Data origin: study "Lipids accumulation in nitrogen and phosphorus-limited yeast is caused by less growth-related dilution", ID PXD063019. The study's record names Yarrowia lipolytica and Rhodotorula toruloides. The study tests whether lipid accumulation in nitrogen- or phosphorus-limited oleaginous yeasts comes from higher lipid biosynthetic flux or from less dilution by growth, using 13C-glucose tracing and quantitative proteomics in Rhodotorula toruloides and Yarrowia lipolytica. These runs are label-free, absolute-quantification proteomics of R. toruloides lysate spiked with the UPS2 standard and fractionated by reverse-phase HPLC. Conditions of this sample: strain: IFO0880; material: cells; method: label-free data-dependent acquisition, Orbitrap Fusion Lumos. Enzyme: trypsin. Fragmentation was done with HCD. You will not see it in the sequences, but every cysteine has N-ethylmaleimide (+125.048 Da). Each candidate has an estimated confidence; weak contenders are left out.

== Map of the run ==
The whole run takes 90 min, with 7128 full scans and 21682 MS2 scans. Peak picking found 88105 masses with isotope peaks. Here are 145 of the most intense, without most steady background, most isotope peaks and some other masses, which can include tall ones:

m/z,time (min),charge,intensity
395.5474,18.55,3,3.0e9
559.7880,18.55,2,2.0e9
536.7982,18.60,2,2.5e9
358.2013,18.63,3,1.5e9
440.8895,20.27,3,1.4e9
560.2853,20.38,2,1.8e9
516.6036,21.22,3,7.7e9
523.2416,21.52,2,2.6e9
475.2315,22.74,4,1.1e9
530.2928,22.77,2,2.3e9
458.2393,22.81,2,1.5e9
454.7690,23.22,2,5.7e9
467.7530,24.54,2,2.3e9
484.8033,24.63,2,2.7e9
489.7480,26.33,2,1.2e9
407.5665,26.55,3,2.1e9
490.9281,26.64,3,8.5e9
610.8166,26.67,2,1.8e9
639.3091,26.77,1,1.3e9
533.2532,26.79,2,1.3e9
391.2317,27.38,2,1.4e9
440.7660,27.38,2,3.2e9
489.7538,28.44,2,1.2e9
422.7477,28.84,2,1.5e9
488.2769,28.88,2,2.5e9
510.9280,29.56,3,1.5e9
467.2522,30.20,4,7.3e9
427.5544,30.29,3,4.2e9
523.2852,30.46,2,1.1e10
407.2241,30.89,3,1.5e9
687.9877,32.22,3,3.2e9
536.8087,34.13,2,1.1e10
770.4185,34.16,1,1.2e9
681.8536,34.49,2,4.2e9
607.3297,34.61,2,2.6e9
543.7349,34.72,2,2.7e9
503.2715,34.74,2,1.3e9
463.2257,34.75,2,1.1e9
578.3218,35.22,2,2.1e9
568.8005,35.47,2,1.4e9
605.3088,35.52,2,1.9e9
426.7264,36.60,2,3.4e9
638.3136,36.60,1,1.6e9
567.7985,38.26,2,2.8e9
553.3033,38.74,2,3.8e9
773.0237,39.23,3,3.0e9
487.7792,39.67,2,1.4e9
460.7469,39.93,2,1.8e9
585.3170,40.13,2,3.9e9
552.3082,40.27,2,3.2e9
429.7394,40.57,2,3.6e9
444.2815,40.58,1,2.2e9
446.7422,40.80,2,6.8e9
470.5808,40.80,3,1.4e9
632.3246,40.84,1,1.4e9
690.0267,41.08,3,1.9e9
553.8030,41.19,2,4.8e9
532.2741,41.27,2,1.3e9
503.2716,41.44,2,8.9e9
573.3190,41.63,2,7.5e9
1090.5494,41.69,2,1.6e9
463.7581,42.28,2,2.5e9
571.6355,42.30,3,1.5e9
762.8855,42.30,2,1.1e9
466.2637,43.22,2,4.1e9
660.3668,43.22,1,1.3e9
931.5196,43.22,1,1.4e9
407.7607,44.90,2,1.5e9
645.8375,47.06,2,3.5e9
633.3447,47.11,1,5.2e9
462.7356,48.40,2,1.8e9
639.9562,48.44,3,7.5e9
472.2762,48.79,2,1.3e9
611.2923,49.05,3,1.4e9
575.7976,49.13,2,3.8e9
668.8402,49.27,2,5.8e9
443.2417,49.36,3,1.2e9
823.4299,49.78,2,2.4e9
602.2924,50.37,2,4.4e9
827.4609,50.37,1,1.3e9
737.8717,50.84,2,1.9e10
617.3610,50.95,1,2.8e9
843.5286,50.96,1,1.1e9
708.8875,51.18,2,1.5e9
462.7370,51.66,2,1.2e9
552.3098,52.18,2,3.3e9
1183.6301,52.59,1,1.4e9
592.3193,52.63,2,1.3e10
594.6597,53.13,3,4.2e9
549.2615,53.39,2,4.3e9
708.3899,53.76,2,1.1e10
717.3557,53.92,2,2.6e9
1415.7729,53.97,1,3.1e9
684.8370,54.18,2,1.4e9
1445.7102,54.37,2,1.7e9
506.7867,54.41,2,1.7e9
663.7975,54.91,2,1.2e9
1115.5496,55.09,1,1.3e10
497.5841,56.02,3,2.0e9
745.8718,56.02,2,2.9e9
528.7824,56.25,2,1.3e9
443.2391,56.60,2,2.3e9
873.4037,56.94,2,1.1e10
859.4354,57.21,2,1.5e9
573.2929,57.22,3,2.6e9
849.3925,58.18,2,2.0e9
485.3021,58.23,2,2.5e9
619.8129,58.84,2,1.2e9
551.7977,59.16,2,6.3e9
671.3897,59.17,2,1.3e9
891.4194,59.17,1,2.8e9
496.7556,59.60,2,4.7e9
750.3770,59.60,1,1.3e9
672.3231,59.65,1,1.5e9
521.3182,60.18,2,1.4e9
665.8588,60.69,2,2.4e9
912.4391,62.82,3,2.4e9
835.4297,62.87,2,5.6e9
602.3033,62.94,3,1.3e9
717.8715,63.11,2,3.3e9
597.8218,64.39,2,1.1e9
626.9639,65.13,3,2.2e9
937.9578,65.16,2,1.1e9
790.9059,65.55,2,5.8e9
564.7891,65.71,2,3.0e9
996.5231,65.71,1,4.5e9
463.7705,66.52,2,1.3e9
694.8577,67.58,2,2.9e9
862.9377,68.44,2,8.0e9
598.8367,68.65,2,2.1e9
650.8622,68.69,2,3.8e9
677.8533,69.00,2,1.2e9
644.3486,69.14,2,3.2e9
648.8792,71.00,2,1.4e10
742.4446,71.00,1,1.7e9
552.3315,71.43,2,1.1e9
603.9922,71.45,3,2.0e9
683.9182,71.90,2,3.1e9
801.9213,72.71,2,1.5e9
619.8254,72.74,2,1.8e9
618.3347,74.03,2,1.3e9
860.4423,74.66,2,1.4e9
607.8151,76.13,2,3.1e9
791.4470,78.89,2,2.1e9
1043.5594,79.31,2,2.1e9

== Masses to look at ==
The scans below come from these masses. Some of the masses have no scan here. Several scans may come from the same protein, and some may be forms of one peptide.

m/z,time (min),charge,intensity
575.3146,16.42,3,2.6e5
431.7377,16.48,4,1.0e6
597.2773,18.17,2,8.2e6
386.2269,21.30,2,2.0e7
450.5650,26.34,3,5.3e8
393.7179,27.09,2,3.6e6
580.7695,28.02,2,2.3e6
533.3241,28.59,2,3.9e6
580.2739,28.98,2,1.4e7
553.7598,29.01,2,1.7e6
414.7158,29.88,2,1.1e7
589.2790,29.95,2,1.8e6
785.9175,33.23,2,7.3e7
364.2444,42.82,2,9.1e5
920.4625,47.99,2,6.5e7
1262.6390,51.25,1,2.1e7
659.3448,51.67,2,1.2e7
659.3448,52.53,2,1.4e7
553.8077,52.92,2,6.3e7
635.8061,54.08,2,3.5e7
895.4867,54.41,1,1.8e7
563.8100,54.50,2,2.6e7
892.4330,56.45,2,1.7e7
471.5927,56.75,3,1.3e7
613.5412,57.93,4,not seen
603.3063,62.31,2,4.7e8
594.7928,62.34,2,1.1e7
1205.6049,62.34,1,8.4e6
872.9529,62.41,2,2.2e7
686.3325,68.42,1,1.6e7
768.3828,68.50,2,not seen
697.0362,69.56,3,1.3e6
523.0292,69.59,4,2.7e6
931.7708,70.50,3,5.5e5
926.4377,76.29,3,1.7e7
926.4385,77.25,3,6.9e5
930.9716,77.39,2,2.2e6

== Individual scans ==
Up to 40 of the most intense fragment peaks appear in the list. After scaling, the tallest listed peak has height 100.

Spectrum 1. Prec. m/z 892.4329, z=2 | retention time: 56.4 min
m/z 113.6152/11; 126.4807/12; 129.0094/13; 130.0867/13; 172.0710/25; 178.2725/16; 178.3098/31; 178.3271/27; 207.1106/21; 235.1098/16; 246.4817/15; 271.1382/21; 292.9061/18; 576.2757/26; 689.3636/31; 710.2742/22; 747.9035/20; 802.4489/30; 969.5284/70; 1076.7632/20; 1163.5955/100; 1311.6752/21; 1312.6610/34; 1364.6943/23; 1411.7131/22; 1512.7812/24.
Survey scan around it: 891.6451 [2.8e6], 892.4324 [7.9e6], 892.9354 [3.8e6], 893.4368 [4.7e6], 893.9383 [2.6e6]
Putative peptide: SFGQSNPTYLLSGNNGK [0.90]
Source protein: BY PROTMAP: gi|472585087|gb|EMS22653.1| aminoglycoside phosphotransferase [Rhodosporidium toruloides NP11] gi|647403409|emb|CDR49537.1| RHTO0S27e01772g1_1 [Rhodosporidium toruloides] (FGENESH: predicted gene_6.80, A0A0K3CFH3)
Labelled peaks:
689.3636	y7
802.4489	y8
576.2757	y6
1364.6943	y13
235.1098	b2
130.0867	y1-17

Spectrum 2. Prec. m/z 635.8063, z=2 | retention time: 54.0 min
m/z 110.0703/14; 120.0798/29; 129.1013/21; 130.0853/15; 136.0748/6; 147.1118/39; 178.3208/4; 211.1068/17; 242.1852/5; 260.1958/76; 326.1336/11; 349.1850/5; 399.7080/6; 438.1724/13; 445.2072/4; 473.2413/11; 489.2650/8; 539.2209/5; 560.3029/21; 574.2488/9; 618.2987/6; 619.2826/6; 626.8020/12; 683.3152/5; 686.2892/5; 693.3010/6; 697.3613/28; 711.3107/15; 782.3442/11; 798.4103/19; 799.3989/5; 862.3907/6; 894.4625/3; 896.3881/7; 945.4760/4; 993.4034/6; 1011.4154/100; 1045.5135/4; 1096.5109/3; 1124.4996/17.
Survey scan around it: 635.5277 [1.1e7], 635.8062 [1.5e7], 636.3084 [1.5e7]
Putative peptide: LN[-17.0265]DFTHANDIK [0.75]; none of these [0.25]
Source protein: Ubiquitin-activating enzyme E1 1 (FGENESH: predicted gene_2.686, A0A0K3CEN8), if the peptide is right
Labelled peaks:
1011.4154	b9
260.1958	y2
147.1118	y1
120.0798	imm F
697.3613	y6
129.1013	y1-18
560.3029	y5
798.4103	y7
1124.4996	b10
211.1068	b2
130.0853	y1-17
711.3107	b6
110.0703	imm H
438.1724	HAND internal
626.8020	precursor-18^2
782.3442	b7
473.2413	y8^2
326.1336	b3
574.2488	b5
489.2650	y4
896.3881	b8
693.3010	b6-18
399.7080	y7^2
993.4034	b9-18
683.3152	a6
349.1850	y6^2
242.1852	y2-18
945.4760	y8

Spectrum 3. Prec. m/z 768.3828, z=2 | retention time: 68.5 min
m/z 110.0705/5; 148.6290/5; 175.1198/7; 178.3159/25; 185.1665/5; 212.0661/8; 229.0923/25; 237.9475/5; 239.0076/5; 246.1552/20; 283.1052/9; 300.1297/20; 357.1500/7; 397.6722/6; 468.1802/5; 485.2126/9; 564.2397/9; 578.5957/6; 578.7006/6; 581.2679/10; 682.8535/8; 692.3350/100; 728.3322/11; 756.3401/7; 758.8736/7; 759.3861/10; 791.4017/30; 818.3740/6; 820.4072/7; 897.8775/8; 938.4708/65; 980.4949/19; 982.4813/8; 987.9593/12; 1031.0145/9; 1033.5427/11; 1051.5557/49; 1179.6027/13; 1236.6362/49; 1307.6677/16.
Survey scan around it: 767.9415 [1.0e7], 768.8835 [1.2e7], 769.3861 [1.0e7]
Putative peptide: NNAGQLFVPSFDAR [0.99]
Source protein: Proteophosphoglycan 5 (AAT19DRAFT_13026, A0A2T0ADD9)
Labelled peaks:
692.3350	y6
938.4708	y8
1051.5557	y9
1236.6362	y11
791.4017	y7
229.0923	b2
300.1297	b3
246.1552	y2
1307.6677	y12
1179.6027	y10
1033.5427	y9-18
728.3322	b7-17
581.2679	b6-17
485.2126	b5
283.1052	b3-17
212.0661	b2-17
357.1500	b4
175.1198	y1
468.1802	b5-17

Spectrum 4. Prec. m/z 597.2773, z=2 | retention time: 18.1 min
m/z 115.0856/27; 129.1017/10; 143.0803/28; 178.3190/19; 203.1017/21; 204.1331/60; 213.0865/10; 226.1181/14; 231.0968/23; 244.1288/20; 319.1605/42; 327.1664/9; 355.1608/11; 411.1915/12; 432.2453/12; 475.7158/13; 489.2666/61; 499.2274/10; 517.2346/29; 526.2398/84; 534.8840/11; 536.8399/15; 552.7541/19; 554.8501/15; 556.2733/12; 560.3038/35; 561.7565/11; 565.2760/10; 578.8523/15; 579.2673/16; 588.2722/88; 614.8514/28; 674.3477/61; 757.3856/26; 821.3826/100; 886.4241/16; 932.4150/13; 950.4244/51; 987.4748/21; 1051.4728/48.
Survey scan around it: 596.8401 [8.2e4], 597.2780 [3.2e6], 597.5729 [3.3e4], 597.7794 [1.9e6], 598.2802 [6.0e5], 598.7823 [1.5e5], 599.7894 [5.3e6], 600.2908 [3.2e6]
Putative peptide: AATEM[+15.9949]NAGLDGK [0.99]
Source protein: Ubiquitin-activating enzyme E1 1 (FGENESH: predicted gene_2.686, A0A0K3CEN8)
Labelled peaks:
821.3826	y8
588.2722	precursor-18^2
526.2398	y10^2
674.3477	y7
489.2666	y5
204.1331	y2
950.4244	y9
1051.4728	y10
319.1605	y3
560.3038	y6
517.2346	y10-18^2
143.0803	b2
115.0856	a2
757.3856	y8-64
231.0968	TE internal
203.1017	TE-28 internal
987.4748	y10-64
244.1288	b3
552.7541	y11-18^2
886.4241	y9-64
226.1181	b3-18
475.7158	y9^2
932.4150	y9-18
411.1915	y8^2
432.2453	y4
561.7565	y11^2
355.1608	b4-18
565.2760	precursor-64^2
213.0865	TE-18 internal
129.1017	y1-18

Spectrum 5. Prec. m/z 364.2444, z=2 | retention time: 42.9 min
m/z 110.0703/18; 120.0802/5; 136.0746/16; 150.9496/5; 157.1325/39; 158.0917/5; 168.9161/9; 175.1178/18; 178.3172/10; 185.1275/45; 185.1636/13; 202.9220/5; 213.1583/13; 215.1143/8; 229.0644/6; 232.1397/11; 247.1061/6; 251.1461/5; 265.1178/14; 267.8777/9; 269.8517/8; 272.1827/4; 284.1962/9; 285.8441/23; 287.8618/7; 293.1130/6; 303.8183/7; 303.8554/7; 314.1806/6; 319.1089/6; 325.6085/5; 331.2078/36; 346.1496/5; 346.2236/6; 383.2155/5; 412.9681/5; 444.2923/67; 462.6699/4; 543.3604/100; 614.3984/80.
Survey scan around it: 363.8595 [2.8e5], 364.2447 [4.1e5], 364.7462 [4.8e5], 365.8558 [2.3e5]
Putative peptide: IAVLVGR [0.99]
Source protein: Squalene synthase (FGENESH: predicted gene_9.285, A0A0K3CJE1)
Labelled peaks:
543.3604	y5
614.3984	y6
444.2923	y4
185.1275	b2
157.1325	a2
331.2078	y3
175.1178	y1
213.1583	VL internal
185.1636	VL-28 internal
232.1397	y2
284.1962	b3
215.1143	y2-17
314.1806	y3-17
158.0917	y1-17
272.1827	y5^2

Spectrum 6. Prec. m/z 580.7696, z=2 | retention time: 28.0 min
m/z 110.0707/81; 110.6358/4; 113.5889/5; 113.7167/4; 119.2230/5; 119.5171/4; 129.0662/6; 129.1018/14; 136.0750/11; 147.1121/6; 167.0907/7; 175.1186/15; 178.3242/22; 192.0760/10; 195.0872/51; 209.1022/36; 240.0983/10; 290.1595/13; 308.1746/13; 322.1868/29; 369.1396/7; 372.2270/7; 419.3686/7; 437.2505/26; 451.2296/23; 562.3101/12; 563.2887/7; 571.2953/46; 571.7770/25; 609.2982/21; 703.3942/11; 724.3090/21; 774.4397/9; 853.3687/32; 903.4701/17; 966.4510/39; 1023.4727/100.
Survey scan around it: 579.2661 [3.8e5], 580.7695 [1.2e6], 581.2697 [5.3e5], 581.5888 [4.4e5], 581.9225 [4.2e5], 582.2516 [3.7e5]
Putative peptide: HGLEDGDYVR [0.99]
Source protein: Ubiquitin-activating enzyme E1 1 (FGENESH: predicted gene_2.686, A0A0K3CEN8)
Labelled peaks:
1023.4727	y9
110.0707	imm H
195.0872	b2
966.4510	y8
853.3687	y7
437.2505	y3
609.2982	y5
175.1186	y1
308.1746	b3
290.1595	b3-18
136.0750	imm Y
167.0907	a2

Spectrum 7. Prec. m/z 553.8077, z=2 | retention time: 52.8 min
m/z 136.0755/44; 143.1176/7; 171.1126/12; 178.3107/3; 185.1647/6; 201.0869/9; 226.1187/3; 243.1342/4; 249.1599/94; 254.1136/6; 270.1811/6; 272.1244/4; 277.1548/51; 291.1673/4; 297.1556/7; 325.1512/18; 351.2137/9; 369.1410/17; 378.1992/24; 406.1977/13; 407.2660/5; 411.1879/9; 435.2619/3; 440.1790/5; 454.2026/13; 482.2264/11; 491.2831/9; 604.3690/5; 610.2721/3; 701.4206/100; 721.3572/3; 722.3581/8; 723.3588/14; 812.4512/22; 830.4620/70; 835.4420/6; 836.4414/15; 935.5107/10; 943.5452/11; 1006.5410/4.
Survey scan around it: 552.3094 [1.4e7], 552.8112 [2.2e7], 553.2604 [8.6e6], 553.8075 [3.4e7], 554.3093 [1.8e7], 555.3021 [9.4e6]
Putative peptide: YLEPLISSGK [0.99]
Source protein: Glutamate--tRNA ligase, mitochondrial (FGENESH: predicted gene_6.78, A0A0K3CFM2)
Labelled peaks:
701.4206	y7
249.1599	a2
830.4620	y8
277.1548	b2
136.0755	imm Y
378.1992	y4
812.4512	y8-18
406.1977	b3
943.5452	y9
491.2831	y5
351.2137	y7^2
604.3690	y6
243.1342	LE internal
291.1673	y3

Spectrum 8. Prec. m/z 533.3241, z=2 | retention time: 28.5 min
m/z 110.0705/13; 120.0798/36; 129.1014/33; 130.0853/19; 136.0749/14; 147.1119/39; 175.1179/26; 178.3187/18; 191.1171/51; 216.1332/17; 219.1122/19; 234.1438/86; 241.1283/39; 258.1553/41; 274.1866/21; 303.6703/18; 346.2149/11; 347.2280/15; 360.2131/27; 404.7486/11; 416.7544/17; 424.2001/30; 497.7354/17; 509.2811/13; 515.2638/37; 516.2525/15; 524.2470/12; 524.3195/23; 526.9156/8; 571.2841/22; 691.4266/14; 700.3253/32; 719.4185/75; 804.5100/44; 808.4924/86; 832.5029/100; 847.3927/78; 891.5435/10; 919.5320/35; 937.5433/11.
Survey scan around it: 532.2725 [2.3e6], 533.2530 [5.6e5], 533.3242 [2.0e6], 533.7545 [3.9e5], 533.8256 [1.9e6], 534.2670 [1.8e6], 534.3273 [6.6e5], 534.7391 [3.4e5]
Putative peptide: TRPPGPLISK [0.95]
Source protein: BY PROTMAP: gi|472585087|gb|EMS22653.1| aminoglycoside phosphotransferase [Rhodosporidium toruloides NP11] gi|647403409|emb|CDR49537.1| RHTO0S27e01772g1_1 [Rhodosporidium toruloides] (FGENESH: predicted gene_6.80, A0A0K3CFH3)
Labelled peaks:
832.5029	b8
234.1438	y2
808.4924	y8
719.4185	b7
804.5100	a8
258.1553	b2
241.1283	b2-17
147.1119	y1
919.5320	b9
129.1014	y1-18
360.2131	b7^2
524.3195	precursor-18^2
130.0853	y1-17
303.6703	b6^2
216.1332	y2-18
416.7544	b8^2
347.2280	y3
691.4266	a7
509.2811	b5
404.7486	y8^2
891.5435	a9

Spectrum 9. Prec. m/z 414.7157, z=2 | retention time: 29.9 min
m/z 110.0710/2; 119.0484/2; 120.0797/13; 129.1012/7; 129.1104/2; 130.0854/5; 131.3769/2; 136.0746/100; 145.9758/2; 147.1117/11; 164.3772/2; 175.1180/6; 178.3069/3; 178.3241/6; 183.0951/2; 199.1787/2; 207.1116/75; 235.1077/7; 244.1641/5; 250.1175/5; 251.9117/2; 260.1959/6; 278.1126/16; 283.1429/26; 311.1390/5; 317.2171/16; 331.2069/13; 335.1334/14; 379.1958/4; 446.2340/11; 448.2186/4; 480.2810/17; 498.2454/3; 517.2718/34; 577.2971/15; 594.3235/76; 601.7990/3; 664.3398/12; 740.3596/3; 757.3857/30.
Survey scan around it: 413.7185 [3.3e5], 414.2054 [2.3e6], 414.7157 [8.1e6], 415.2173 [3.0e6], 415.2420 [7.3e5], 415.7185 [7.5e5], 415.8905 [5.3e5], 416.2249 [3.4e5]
Putative peptide: AYNYGLK [0.99]
Source protein: Ubiquitin-activating enzyme E1 1 (FGENESH: predicted gene_2.686, A0A0K3CEN8)
Labelled peaks:
136.0746	imm Y
594.3235	y5
207.1116	a2
757.3857	y6
480.2810	y4
317.2171	y3
278.1126	YN internal
577.2971	y5-17
335.1334	NYG internal
147.1117	y1
129.1012	y1-18
235.1077	b2
260.1959	y2
130.0854	y1-17
250.1175	YN-28 internal
448.2186	NYGL internal
379.1958	y6^2
740.3596	y6-17

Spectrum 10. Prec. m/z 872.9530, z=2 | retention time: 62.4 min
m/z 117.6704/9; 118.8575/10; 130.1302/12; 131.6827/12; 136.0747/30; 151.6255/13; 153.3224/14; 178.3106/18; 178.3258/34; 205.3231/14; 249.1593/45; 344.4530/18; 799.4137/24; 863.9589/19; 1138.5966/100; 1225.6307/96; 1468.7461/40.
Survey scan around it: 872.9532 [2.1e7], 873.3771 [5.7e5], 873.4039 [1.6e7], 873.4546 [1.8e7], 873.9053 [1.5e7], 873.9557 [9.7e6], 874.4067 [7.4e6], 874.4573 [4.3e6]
Putative peptide: LYSGVSPEIYTSTLSK [0.90]
Source protein: Glutamate--tRNA ligase, mitochondrial (FGENESH: predicted gene_6.78, A0A0K3CFM2)
Labelled peaks:
1138.5966	y10
1225.6307	y11
249.1593	a2
1468.7461	y14
136.0747	imm Y
799.4137	y7
863.9589	precursor-18^2

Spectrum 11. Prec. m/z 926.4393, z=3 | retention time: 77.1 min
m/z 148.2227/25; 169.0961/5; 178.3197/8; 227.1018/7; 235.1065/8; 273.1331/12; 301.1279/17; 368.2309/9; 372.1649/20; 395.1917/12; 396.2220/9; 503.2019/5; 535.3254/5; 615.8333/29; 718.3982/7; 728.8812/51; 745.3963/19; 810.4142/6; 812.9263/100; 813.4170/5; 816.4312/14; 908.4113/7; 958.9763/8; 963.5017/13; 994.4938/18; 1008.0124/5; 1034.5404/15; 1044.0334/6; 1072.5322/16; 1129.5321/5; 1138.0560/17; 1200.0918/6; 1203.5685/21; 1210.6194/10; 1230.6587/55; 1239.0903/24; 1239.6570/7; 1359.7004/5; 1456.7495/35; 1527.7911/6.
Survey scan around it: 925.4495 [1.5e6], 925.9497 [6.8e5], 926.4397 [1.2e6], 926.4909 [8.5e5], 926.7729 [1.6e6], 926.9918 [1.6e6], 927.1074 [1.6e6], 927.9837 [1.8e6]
Putative peptide: NWAMMGVANGQNGHVYITDLDTIEK [0.90]
Source protein: Ubiquitin-activating enzyme E1 1 (FGENESH: predicted gene_2.686, A0A0K3CEN8)
Labelled peaks:
1239.0903	y23^2
1203.5685	y22^2
372.1649	b3
994.4938	y18^2
1138.0560	y21^2
301.1279	b2
1072.5322	y20^2
273.1331	a2
1210.6194	y10
958.9763	y17^2
718.3982	y6
1044.0334	y19^2
503.2019	b4
1129.5321	y21-17^2

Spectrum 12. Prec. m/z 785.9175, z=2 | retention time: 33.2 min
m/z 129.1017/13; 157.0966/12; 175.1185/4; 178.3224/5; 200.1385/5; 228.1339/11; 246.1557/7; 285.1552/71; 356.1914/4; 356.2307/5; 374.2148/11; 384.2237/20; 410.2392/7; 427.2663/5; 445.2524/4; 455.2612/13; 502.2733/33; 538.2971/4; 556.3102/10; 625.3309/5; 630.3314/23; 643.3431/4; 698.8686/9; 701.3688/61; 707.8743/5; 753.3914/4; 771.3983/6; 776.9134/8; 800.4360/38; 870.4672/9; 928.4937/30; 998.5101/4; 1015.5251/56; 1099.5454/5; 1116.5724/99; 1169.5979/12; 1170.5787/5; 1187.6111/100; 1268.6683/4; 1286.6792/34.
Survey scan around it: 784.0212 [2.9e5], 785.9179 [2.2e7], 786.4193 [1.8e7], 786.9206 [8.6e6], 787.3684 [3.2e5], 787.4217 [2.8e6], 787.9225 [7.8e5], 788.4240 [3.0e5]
Putative peptide: GVQVATSQVAQGAQAR [0.99]
Source protein: BY PROTMAP: gi|472585584|gb|EMS23135.1| G2/mitotic-specific cyclin 3/4 [Rhodosporidium toruloides NP11] gi|647400732|emb|CDR46453.1| RHTO0S12e04610g1_1 [Rhodosporidium toruloides] (FGENESH: predicted gene_14.74, A0A0K3CNT9)
Labelled peaks:
1187.6111	y12
1116.5724	y11
285.1552	b3
701.3688	y7
1015.5251	y10
800.4360	y8
1286.6792	y13
502.2733	y5
928.4937	y9
630.3314	y6
384.2237	b4
455.2612	b5
129.1017	a2
157.0966	b2
1169.5979	y12-18
374.2148	y3
228.1339	VQ internal
556.3102	b6
698.8686	y14-18^2
870.4672	b9
776.9134	precursor-18^2
246.1557	y2
771.3983	b8
427.2663	a5
1170.5787	y12-17
707.8743	y14^2
625.3309	b7-18
1099.5454	y11-17
200.1385	VQ-28 internal
356.2307	a4
445.2524	y4
1268.6683	y13-18
753.3914	b8-18
356.1914	VAQG internal
538.2971	b6-18
643.3431	b7
175.1185	y1

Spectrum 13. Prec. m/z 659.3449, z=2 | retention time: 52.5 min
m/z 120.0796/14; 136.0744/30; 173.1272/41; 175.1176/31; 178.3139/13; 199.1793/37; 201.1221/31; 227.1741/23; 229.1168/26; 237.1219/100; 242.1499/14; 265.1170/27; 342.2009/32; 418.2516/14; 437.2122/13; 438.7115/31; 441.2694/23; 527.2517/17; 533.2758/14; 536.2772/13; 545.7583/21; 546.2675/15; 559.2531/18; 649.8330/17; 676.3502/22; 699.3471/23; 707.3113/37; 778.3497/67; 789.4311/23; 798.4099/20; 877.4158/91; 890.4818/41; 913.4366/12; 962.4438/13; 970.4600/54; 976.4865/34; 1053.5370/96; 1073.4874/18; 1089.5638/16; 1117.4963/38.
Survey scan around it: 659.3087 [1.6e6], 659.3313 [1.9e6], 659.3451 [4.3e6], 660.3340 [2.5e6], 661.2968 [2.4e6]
Putative peptide: EVLVVAGTDAGMR [0.98]
Source protein: Proteasome assembly chaperone 2 (FGENESH: predicted gene_6.285, A0A0K3CG00)
Labelled peaks:
877.4158	y9
778.3497	y8
707.3113	y7
976.4865	y10
342.2009	b3
175.1176	y1
201.1221	a2
229.1168	b2
441.2694	b4
1089.5638	y11
536.2772	y11-18^2

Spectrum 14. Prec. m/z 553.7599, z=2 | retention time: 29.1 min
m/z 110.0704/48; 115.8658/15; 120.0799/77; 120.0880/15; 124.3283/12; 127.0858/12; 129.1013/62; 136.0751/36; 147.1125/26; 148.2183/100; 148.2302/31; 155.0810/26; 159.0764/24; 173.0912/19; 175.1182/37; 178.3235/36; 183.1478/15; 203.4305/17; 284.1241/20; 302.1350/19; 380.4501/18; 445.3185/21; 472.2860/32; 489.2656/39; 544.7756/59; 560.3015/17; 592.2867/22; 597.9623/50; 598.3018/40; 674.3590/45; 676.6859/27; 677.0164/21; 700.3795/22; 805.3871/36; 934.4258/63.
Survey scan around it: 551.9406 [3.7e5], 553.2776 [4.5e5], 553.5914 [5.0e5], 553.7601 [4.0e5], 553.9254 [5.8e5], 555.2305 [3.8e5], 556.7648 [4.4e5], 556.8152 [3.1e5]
Putative peptide: ATEMNAGLDGK [0.99]
Source protein: Ubiquitin-activating enzyme E1 1 (FGENESH: predicted gene_2.686, A0A0K3CEN8)
Labelled peaks:
934.4258	y9
129.1013	y1-18
489.2656	y5
805.3871	y8
155.0810	b2-18
147.1125	y1
284.1241	b3-18
173.0912	b2
302.1350	b3
560.3015	y6

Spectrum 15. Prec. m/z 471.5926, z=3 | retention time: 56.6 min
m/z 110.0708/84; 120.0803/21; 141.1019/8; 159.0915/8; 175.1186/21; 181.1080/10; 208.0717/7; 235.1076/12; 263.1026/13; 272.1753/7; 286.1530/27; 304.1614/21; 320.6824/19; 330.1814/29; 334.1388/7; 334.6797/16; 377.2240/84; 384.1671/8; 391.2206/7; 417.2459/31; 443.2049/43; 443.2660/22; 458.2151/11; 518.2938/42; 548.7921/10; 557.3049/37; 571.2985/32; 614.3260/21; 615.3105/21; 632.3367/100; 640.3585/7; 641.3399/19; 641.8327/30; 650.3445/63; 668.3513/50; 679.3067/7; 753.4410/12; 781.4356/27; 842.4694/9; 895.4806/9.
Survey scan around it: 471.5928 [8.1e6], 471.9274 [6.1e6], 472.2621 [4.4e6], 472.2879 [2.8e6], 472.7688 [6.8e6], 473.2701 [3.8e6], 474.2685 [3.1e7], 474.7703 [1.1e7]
Putative peptide: LWRDPLNTIER [0.99]
Source protein: Squalene synthase (FGENESH: predicted gene_9.285, A0A0K3CJE1)
Labelled peaks:
632.3367	y5
650.3445	y10^2
668.3513	b5
518.2938	y4
557.3049	y9^2
571.2985	b4
417.2459	y3
641.8327	y10-17^2
286.1530	b4^2
781.4356	b6
304.1614	y2
615.3105	y5-17
614.3260	y5-18
175.1186	y1
641.3399	y10-18^2
334.6797	b5^2
753.4410	a6
458.2151	WRD internal
548.7921	y9-17^2
895.4806	b7
842.4694	y7
159.0915	imm W
640.3585	a5
272.1753	a2
391.2206	b6^2

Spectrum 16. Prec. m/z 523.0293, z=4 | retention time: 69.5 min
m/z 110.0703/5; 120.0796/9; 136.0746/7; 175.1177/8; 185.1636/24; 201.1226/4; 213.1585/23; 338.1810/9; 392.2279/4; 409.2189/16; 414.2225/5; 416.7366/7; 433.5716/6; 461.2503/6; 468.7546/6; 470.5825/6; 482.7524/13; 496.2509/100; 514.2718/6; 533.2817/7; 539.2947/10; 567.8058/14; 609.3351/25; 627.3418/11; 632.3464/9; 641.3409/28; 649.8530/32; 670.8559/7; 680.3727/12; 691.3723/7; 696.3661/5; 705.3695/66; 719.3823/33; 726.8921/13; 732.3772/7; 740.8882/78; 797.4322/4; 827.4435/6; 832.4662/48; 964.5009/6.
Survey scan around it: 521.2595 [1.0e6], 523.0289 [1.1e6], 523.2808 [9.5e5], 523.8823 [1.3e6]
Putative peptide: FDRPPTLHIGFQALSAYR [0.99]
Source protein: Ubiquitin-activating enzyme E1 1 (FGENESH: predicted gene_2.686, A0A0K3CEN8)
Labelled peaks:
496.2509	y4
740.8882	b13^2
705.3695	b12^2
641.3409	b11^2
609.3351	y5
409.2189	y3
567.8058	b10^2
482.7524	b8^2
680.3727	y6
539.2947	b9^2
338.1810	y2
120.0796	imm F
175.1177	y1
732.3772	b13-17^2
136.0746	imm Y
470.5825	b12^3
827.4435	b7
964.5009	b8
696.3661	b12-18^2
110.0703	imm H
414.2225	b7^2
797.4322	b14^2
201.1226	LS internal

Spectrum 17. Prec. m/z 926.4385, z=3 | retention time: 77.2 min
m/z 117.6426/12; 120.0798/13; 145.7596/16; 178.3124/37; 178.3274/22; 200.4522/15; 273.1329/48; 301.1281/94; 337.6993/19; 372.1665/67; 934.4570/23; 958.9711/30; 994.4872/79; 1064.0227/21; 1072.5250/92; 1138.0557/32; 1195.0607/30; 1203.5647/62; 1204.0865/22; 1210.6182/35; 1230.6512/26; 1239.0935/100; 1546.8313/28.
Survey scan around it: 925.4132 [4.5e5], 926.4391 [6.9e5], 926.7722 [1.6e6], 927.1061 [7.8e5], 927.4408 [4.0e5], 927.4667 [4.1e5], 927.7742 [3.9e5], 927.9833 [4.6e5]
Same precursor as scan 11 and at about the same time. Recurring here: that scan's b3, y10, y17^2, y18^2, y20^2, y21^2, y22^2 and y23^2.
Putative peptide: NWAMMGVANGQNGHVYITDLDTIEK [0.90]
Source protein: Ubiquitin-activating enzyme E1 1 (FGENESH: predicted gene_2.686, A0A0K3CEN8)
Labelled peaks:
1239.0935	y23^2
301.1281	b2
1072.5250	y20^2
994.4872	y18^2
372.1665	b3
1203.5647	y22^2
273.1329	a2
1210.6182	y10
1138.0557	y21^2
958.9711	y17^2
934.4570	y8
1064.0227	y20-17^2

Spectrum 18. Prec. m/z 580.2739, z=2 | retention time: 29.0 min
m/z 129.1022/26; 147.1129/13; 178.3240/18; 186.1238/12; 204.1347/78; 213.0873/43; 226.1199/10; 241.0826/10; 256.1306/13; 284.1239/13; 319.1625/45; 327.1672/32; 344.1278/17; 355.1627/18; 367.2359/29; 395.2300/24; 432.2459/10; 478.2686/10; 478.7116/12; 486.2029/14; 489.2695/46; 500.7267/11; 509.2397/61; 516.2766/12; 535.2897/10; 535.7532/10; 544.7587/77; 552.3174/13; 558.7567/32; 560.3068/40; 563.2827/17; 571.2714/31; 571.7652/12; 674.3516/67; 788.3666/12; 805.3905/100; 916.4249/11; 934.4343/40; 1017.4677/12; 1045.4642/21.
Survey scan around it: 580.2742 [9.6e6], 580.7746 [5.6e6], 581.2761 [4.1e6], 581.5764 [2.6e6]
Against scan 4, the neutral mass is about 34.01 Da lighter. The peaks in common include scan 4's y2, y3, y4, y5, y6 and y7. Shifted by that mass, divided by the ion's charge: scan 4's y10 to 1017.4677, y10^2 to 509.2397, y11^2 to 544.7587.
Putative peptide: AAT[-18.0106]EMNAGLDGK [0.85]; none of these [0.15]
Source protein: Ubiquitin-activating enzyme E1 1 (FGENESH: predicted gene_2.686, A0A0K3CEN8)
Labelled peaks:
805.3905	y8
204.1347	y2
544.7587	y11^2
674.3516	y7
509.2397	y10^2
489.2695	y5
319.1625	y3
213.0873	T[-18.0106]E internal
560.3068	y6
934.4343	y9
327.1672	a4
571.2714	precursor-18^2
129.1022	y1-18
355.1627	b4
344.1278	T[-18.0106]EM internal
486.2029	b5
147.1129	y1
284.1239	AT[-18.0106]E internal
186.1238	y2-18
571.7652	precursor-17^2
788.3666	y8-17
1017.4677	y10
916.4249	y9-18
500.7267	y10-17^2
535.7532	y11-18^2
432.2459	y4
226.1199	b3

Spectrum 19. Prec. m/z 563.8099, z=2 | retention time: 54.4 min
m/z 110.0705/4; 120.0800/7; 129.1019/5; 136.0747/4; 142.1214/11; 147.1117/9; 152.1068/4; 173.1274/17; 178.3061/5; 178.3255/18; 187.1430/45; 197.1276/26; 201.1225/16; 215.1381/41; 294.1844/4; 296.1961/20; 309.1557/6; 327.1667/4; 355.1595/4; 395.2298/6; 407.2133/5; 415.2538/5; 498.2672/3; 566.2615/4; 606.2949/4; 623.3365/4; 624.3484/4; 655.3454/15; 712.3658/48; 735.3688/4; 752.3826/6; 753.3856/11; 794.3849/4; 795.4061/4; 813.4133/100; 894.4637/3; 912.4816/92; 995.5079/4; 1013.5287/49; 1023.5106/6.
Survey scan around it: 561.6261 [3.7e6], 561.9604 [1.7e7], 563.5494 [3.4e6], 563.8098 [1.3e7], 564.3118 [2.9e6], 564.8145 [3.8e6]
Putative peptide: ITVTGPYTFK [0.99]
Source protein: Ubiquitin-activating enzyme E1 1 (FGENESH: predicted gene_2.686, A0A0K3CEN8)
Labelled peaks:
813.4133	y7
912.4816	y8
1013.5287	y9
712.3658	y6
187.1430	a2
215.1381	b2
197.1276	b2-18
296.1961	b3-18
173.1274	TV-28 internal
201.1225	TV internal
655.3454	y5
147.1117	y1
120.0800	imm F
395.2298	y3
407.2133	y7^2
129.1019	y1-18
415.2538	b4
995.5079	y9-18
136.0747	imm Y
294.1844	y2
795.4061	y7-18
894.4637	y8-18
498.2672	y9-18^2

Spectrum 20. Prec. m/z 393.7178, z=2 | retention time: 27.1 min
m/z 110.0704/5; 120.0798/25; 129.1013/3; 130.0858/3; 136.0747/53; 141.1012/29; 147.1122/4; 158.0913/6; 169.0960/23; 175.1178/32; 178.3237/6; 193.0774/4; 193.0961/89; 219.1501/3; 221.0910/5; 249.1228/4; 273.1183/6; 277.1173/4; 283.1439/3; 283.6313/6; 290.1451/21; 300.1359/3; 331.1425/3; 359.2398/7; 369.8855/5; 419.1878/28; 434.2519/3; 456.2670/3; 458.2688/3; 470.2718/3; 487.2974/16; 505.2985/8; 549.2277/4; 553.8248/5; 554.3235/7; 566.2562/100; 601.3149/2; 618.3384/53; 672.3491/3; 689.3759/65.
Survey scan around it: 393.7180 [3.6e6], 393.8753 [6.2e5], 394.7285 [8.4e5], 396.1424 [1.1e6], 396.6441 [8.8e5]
Putative peptide: PAMQALR [0.99]
Source protein: BY PROTMAP: gi|342319080|gb|EGU11031.1| putative Microtubule-associated protein [Rhodotorula glutinis ATCC 204091] (FGENESH: predicted gene_3.180, A0A0K3CAH9)
Labelled peaks:
689.3759	y6
618.3384	y5
175.1178	y1
141.1012	a2
169.0960	b2
487.2974	y4
359.2398	y3
158.0913	y1-17
331.1425	AMQ internal
300.1359	b3
470.2718	y4-17
672.3491	y6-17
601.3149	y5-17

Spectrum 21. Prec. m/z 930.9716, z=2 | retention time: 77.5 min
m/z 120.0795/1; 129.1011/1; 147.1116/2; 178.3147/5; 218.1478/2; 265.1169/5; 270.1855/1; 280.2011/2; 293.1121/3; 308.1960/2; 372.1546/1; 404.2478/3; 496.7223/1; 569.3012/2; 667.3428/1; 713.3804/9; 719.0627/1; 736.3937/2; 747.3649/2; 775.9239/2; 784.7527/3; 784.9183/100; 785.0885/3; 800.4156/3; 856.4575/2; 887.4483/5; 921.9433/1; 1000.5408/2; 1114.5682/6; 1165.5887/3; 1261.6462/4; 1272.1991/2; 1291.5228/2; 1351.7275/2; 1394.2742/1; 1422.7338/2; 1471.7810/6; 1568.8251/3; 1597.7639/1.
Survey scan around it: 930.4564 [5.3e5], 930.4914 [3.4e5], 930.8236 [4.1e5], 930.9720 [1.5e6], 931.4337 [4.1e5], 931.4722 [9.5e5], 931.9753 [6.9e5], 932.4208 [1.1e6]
Putative peptide: EYPPLFNLSSPPDSVAK [0.99]
Source protein: Wax synthase domain-containing protein (FGENESH: predicted gene_12.238, A0A0K3CNE8)
Labelled peaks:
784.9183	y15^2
713.3804	y7
1114.5682	y11
1471.7810	y14
887.4483	y9
265.1169	a2
1261.6462	y12
404.2478	y4
293.1121	b2
800.4156	y8
1568.8251	y15
736.3937	y14^2
1000.5408	y10
747.3649	b6
308.1960	PPL internal
218.1478	y2
147.1116	y1
775.9239	y15-18^2
372.1546	b3-18
129.1011	y1-18
120.0795	imm F

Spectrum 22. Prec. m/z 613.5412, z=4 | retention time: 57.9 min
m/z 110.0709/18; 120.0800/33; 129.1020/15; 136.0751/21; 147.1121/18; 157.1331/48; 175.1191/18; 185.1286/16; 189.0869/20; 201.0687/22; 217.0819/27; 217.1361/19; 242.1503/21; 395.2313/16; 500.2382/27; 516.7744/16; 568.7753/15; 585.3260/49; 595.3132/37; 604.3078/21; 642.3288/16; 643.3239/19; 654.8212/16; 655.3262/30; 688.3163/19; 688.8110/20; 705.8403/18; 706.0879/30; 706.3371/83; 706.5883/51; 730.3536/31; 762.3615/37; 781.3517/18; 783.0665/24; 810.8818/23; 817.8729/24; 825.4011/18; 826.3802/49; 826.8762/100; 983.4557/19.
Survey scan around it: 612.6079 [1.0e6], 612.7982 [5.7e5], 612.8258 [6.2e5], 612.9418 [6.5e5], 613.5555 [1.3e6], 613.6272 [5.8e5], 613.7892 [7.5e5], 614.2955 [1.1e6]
Putative peptide: not identified

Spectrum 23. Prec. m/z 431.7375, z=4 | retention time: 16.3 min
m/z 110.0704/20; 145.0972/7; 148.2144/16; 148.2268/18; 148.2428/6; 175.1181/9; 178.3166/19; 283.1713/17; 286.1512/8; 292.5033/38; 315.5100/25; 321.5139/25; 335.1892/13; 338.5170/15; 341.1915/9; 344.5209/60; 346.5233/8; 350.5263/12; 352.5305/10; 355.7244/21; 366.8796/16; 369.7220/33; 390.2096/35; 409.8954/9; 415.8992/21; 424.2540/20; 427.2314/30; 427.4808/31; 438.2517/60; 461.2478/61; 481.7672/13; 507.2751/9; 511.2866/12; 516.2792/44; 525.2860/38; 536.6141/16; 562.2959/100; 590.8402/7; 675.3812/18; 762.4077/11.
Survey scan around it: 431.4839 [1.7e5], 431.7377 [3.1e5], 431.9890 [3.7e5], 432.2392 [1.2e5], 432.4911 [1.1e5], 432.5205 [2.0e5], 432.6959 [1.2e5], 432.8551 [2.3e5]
Putative peptide: RRPNTLHSSLTASQR [0.99]
Source protein: BY PROTMAP: gi|342319080|gb|EGU11031.1| putative Microtubule-associated protein [Rhodotorula glutinis ATCC 204091] (FGENESH: predicted gene_3.180, A0A0K3CAH9)
Labelled peaks:
562.2959	y5
461.2478	y4
438.2517	b7^2
516.2792	b9-18^2
292.5033	b7^3
525.2860	b9^2
390.2096	y3
369.7220	b6^2
427.4808	precursor-17^4
427.2314	precursor-18^4
321.5139	b8^3
110.0704	imm H
675.3812	y6
481.7672	b8^2
350.5263	b9^3
762.4077	y7
507.2751	b4-17
175.1181	y1
286.1512	y2-17

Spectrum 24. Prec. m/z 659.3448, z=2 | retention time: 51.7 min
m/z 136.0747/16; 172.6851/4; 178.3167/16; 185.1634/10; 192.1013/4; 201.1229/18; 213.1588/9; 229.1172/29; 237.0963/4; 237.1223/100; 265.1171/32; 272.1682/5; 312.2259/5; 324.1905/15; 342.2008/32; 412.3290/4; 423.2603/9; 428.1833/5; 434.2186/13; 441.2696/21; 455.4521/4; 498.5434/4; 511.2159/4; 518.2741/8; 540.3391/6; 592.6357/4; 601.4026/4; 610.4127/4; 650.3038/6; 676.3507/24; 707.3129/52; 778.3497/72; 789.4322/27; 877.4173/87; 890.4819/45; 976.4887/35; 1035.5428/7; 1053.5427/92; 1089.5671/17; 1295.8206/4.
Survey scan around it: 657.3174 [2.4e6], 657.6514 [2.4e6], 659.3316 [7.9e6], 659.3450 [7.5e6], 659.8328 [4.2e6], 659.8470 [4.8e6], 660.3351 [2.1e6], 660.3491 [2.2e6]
The same precursor as scan 13. Shared peaks include that scan's b2, b3, b4, y7, y8, y9, y10 and y11.
Putative peptide: EVLVVAGTDAGMR [0.99]
Source protein: Proteasome assembly chaperone 2 (FGENESH: predicted gene_6.285, A0A0K3CG00)
Labelled peaks:
877.4173	y9
778.3497	y8
707.3129	y7
976.4887	y10
342.2008	b3
229.1172	b2
441.2696	b4
201.1229	a2
1089.5671	y11
324.1905	b3-18
434.2186	y4
185.1634	VL-28 internal
423.2603	b4-18
213.1588	VL internal
540.3391	b5
312.2259	VLV internal

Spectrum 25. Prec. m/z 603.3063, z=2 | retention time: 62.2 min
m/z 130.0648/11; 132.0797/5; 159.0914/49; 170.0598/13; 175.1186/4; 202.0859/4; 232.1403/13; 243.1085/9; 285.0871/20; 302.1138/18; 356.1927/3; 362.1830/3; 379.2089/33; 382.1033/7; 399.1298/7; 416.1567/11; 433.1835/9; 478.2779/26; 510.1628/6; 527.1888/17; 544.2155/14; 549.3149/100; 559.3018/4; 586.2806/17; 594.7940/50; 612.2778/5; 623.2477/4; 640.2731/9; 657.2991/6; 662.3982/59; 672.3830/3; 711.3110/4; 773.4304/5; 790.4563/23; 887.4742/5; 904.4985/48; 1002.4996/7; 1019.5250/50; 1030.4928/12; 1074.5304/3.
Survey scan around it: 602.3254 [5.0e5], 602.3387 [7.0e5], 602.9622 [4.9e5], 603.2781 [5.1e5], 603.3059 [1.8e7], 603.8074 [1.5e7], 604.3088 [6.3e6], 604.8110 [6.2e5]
Putative peptide: WDNQIAVFGR [0.99]
Source protein: Ubiquitin-activating enzyme E1 1 (FGENESH: predicted gene_2.686, A0A0K3CEN8)
Labelled peaks:
549.3149	y5
662.3982	y6
594.7940	precursor-17^2
1019.5250	y9
159.0914	imm W
904.4985	y8
379.2089	y3
478.2779	y4
790.4563	y7
302.1138	b2
527.1888	b4-17
544.2155	b4
232.1403	y2
416.1567	b3
243.1085	NQ internal
640.2731	b5-17
1002.4996	y9-17
399.1298	b3-17
657.2991	b5
887.4742	y8-17
773.4304	y7-17
175.1186	y1
711.3110	b6-17
362.1830	y3-17
356.1927	NQI internal

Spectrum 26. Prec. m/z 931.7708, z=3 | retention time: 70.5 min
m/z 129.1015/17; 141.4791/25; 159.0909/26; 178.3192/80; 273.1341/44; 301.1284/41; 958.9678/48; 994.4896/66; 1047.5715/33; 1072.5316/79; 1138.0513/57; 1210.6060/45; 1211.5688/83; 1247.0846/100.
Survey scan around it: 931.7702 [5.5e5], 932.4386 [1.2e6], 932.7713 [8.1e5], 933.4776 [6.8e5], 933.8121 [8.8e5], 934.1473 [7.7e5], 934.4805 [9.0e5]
Relative to scan 11, this peptide measures about 15.99 Da heavier. Shared peaks include that scan's b2, y10, y17^2, y18^2, y20^2 and y21^2. Moved by the same mass, divided by the ion's charge: that scan's y22^2 to 1211.5688, y23^2 to 1247.0846.
Putative peptide: NWAM[+15.9949]MGVANGQNGHVYITDLDTIEK [0.80]; NWAMM[+15.9949]GVANGQNGHVYITDLDTIEK [0.05]
Source protein: Ubiquitin-activating enzyme E1 1 (FGENESH: predicted gene_2.686, A0A0K3CEN8)
Labelled peaks for the leading candidate:
1247.0846	y23^2
1211.5688	y22^2
1072.5316	y20^2
994.4896	y18^2
1138.0513	y21^2
958.9678	y17^2
1210.6060	y10
273.1341	a2
301.1284	b2
159.0909	imm W
129.1015	y1-18

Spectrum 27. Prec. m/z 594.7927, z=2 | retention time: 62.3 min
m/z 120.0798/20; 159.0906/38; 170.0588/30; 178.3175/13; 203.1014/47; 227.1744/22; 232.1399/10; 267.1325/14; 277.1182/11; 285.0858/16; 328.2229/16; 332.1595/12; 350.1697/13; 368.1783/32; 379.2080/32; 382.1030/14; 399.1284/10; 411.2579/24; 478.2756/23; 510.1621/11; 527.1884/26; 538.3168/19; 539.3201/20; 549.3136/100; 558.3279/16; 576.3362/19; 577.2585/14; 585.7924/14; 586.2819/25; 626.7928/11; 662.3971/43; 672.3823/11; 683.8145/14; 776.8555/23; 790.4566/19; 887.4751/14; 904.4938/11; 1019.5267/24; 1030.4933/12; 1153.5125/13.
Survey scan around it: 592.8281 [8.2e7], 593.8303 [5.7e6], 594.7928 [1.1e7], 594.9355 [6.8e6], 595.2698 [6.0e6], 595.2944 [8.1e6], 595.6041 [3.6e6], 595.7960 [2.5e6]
Putative peptide: no peptide assigned

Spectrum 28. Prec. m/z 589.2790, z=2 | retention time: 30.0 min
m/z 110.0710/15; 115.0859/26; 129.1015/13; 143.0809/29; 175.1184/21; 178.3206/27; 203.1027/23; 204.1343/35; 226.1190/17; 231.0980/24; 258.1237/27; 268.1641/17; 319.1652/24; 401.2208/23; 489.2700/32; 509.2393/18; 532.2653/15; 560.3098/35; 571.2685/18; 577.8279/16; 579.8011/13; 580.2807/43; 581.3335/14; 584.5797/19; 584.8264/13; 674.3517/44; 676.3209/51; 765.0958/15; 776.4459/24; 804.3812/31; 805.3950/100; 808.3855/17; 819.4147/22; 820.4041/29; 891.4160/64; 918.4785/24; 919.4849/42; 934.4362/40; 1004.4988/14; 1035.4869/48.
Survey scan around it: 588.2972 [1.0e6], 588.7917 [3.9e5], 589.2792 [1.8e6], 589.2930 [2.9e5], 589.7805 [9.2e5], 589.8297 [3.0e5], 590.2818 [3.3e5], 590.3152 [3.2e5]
Against scan 4, this peptide measures about 16.00 Da lighter. Shared peaks include that scan's b2, y2, y3, y5, y6 and y7. Shifted by that mass: scan 4's y8 to 805.3950, y9 to 934.4362, y10 to 1035.4869.
Putative peptide: AATEMNAGLDGK [0.99]
Source protein: Ubiquitin-activating enzyme E1 1 (FGENESH: predicted gene_2.686, A0A0K3CEN8)
Labelled peaks:
805.3950	y8
1035.4869	y10
674.3517	y7
580.2807	precursor-18^2
934.4362	y9
560.3098	y6
204.1343	y2
489.2700	y5
143.0809	b2
115.0859	a2
231.0980	TE internal
319.1652	y3
203.1027	TE-28 internal
509.2393	y10-18^2
226.1190	b3-18
129.1015	y1-18
Probable second peptide in the scan: ATLSQGSGGGWR, charge 2, m/z 588.79; its peaks: y1 175.1184, y5 532.2653, y7 676.3209, y8 804.3812, y9 891.4160, y10 1004.4988

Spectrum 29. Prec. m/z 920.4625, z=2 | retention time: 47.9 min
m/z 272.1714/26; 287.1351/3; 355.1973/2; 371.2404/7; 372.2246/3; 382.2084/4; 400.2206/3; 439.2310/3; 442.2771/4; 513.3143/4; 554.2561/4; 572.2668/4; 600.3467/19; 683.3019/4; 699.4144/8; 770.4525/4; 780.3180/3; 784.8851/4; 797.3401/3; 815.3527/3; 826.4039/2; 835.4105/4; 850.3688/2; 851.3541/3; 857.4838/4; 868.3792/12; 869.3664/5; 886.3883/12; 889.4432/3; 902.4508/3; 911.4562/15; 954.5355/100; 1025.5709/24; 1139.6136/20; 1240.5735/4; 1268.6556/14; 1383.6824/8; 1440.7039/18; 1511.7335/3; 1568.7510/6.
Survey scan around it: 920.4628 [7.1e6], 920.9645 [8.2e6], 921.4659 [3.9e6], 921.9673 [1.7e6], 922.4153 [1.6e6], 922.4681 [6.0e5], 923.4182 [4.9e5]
Putative peptide: LGTGAGDENAPSAVSAAVPR [0.99]
Source protein: BY PROTMAP: gi|472585584|gb|EMS23135.1| G2/mitotic-specific cyclin 3/4 [Rhodosporidium toruloides NP11] gi|647400732|emb|CDR46453.1| RHTO0S12e04610g1_1 [Rhodosporidium toruloides] (FGENESH: predicted gene_14.74, A0A0K3CNT9)
Labelled peaks:
954.5355	y10
272.1714	y2
1025.5709	y11
1139.6136	y12
600.3467	y6
1440.7039	y15
911.4562	precursor-18^2
1268.6556	y13
868.3792	b10-18
886.3883	b10
1383.6824	y14
699.4144	y7
371.2404	y3
1568.7510	b18
869.3664	b10-17
857.4838	y9
513.3143	y5
835.4105	y18^2
683.3019	b8-18
382.2084	b5-18
770.4525	y8
442.2771	y4
554.2561	b7-18
572.2668	b7
784.8851	y17^2
1240.5735	b14
372.2246	a5
815.3527	b9
439.2310	b6-18
1511.7335	y16
797.3401	b9-18
287.1351	GTGA internal
400.2206	b5
826.4039	y18-18^2
355.1973	PSAV internal

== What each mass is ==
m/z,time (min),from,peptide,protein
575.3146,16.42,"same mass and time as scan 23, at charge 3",RRPNTLHSSLTASQR,BY PROTMAP: gi|342319080|gb|EGU11031.1| putative Microtubule-associated protein [Rhodotorula glutinis ATCC 204091] (A0A0K3CAH9)
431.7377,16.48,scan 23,RRPNTLHSSLTASQR,BY PROTMAP: gi|342319080|gb|EGU11031.1| putative Microtubule-associated protein [Rhodotorula glutinis ATCC 204091] (A0A0K3CAH9)
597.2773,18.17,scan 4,AATEM[+15.9949]NAGLDGK,Ubiquitin-activating enzyme E1 1 (A0A0K3CEN8)
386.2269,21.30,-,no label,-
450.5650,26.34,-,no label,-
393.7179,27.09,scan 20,PAMQALR,BY PROTMAP: gi|342319080|gb|EGU11031.1| putative Microtubule-associated protein [Rhodotorula glutinis ATCC 204091] (A0A0K3CAH9)
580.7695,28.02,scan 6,HGLEDGDYVR,Ubiquitin-activating enzyme E1 1 (A0A0K3CEN8)
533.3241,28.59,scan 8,TRPPGPLISK,BY PROTMAP: gi|472585087|gb|EMS22653.1| aminoglycoside phosphotransferase [Rhodosporidium toruloides NP11] gi|647403409|emb|CDR49537.1| RHTO0S27e01772g1_1 [Rhodosporidium toruloides] (A0A0K3CFH3)
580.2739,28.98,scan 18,AAT[-18.0106]EMNAGLDGK,Ubiquitin-activating enzyme E1 1 (A0A0K3CEN8)
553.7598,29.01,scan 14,ATEMNAGLDGK,Ubiquitin-activating enzyme E1 1 (A0A0K3CEN8)
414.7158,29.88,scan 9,AYNYGLK,Ubiquitin-activating enzyme E1 1 (A0A0K3CEN8)
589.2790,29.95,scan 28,AATEMNAGLDGK,Ubiquitin-activating enzyme E1 1 (A0A0K3CEN8)
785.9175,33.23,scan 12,GVQVATSQVAQGAQAR,BY PROTMAP: gi|472585584|gb|EMS23135.1| G2/mitotic-specific cyclin 3/4 [Rhodosporidium toruloides NP11] gi|647400732|emb|CDR46453.1| RHTO0S12e04610g1_1 [Rhodosporidium toruloides] (A0A0K3CNT9)
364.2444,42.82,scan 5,IAVLVGR,Squalene synthase (A0A0K3CJE1)
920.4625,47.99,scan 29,LGTGAGDENAPSAVSAAVPR,BY PROTMAP: gi|472585584|gb|EMS23135.1| G2/mitotic-specific cyclin 3/4 [Rhodosporidium toruloides NP11] gi|647400732|emb|CDR46453.1| RHTO0S12e04610g1_1 [Rhodosporidium toruloides] (A0A0K3CNT9)
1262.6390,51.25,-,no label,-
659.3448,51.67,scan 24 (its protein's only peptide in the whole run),EVLVVAGTDAGMR,Proteasome assembly chaperone 2 (A0A0K3CG00) (rests on one peptide)
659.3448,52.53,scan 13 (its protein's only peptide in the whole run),EVLVVAGTDAGMR,Proteasome assembly chaperone 2 (A0A0K3CG00) (rests on one peptide)
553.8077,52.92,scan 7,YLEPLISSGK,"Glutamate--tRNA ligase, mitochondrial (A0A0K3CFM2)"
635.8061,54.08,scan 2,LN[-17.0265]DFTHANDIK (uncertain),"Ubiquitin-activating enzyme E1 1 (A0A0K3CEN8), if the peptide is right"
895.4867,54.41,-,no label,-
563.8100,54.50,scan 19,ITVTGPYTFK,Ubiquitin-activating enzyme E1 1 (A0A0K3CEN8)
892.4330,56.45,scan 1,SFGQSNPTYLLSGNNGK,BY PROTMAP: gi|472585087|gb|EMS22653.1| aminoglycoside phosphotransferase [Rhodosporidium toruloides NP11] gi|647403409|emb|CDR49537.1| RHTO0S27e01772g1_1 [Rhodosporidium toruloides] (A0A0K3CFH3)
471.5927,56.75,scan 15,LWRDPLNTIER,Squalene synthase (A0A0K3CJE1)
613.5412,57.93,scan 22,no label,-
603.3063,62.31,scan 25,WDNQIAVFGR,Ubiquitin-activating enzyme E1 1 (A0A0K3CEN8)
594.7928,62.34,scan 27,no label,-
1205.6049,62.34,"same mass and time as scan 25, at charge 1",WDNQIAVFGR,Ubiquitin-activating enzyme E1 1 (A0A0K3CEN8)
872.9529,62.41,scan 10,LYSGVSPEIYTSTLSK,"Glutamate--tRNA ligase, mitochondrial (A0A0K3CFM2)"
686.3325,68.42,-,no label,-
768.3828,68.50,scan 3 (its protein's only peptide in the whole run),NNAGQLFVPSFDAR,Proteophosphoglycan 5 (A0A2T0ADD9) (rests on one peptide)
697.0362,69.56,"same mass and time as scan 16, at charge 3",FDRPPTLHIGFQALSAYR,Ubiquitin-activating enzyme E1 1 (A0A0K3CEN8)
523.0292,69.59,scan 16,FDRPPTLHIGFQALSAYR,Ubiquitin-activating enzyme E1 1 (A0A0K3CEN8)
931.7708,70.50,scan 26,NWAM[+15.9949]MGVANGQNGHVYITDLDTIEK (site uncertain),Ubiquitin-activating enzyme E1 1 (A0A0K3CEN8)
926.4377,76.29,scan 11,NWAMMGVANGQNGHVYITDLDTIEK,Ubiquitin-activating enzyme E1 1 (A0A0K3CEN8)
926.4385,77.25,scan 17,NWAMMGVANGQNGHVYITDLDTIEK,Ubiquitin-activating enzyme E1 1 (A0A0K3CEN8)
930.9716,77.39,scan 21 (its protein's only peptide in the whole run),EYPPLFNLSSPPDSVAK,Wax synthase domain-containing protein (A0A0K3CNE8) (rests on one peptide)

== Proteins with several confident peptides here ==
- Scans 1 and 8: 2 peptides of BY PROTMAP: gi|472585087|gb|EMS22653.1| aminoglycoside phosphotransferase [Rhodosporidium toruloides NP11] gi|647403409|emb|CDR49537.1| RHTO0S27e01772g1_1 [Rhodosporidium toruloides] (FGENESH: predicted gene_6.80, A0A0K3CFH3). These scans cover residues 42-58 and 64-73 of its 426 residues.
- Scans 4, 6, 9, 11, 14, 16, 17, 18, 19, 25, 26 and 28: 8 peptides of Ubiquitin-activating enzyme E1 1 (FGENESH: predicted gene_2.686, A0A0K3CEN8). These scans cover residues 204-213, 233-242, 289-306, 414-423, 449-473, 498-509 and 735-741 of its 1023 residues. Scan 2 may belong here too.
- Scans 5 and 15: 2 peptides of Squalene synthase (FGENESH: predicted gene_9.285, A0A0K3CJE1). These scans cover residues 29-39 and 379-385 of its 506 residues.
- Scans 7 and 10: 2 peptides of Glutamate--tRNA ligase, mitochondrial (FGENESH: predicted gene_6.78, A0A0K3CFM2). These scans cover residues 142-151 and 474-489 of its 581 residues.
- Scans 12 and 29: 2 peptides of BY PROTMAP: gi|472585584|gb|EMS23135.1| G2/mitotic-specific cyclin 3/4 [Rhodosporidium toruloides NP11] gi|647400732|emb|CDR46453.1| RHTO0S12e04610g1_1 [Rhodosporidium toruloides] (FGENESH: predicted gene_14.74, A0A0K3CNT9). These scans cover residues 23-42 and 64-79 of its 606 residues.
- Scans 20 and 23: 2 peptides of BY PROTMAP: gi|342319080|gb|EGU11031.1| putative Microtubule-associated protein [Rhodotorula glutinis ATCC 204091] (FGENESH: predicted gene_3.180, A0A0K3CAH9). These scans cover residues 509-515 and 1092-1106 of its 1171 residues.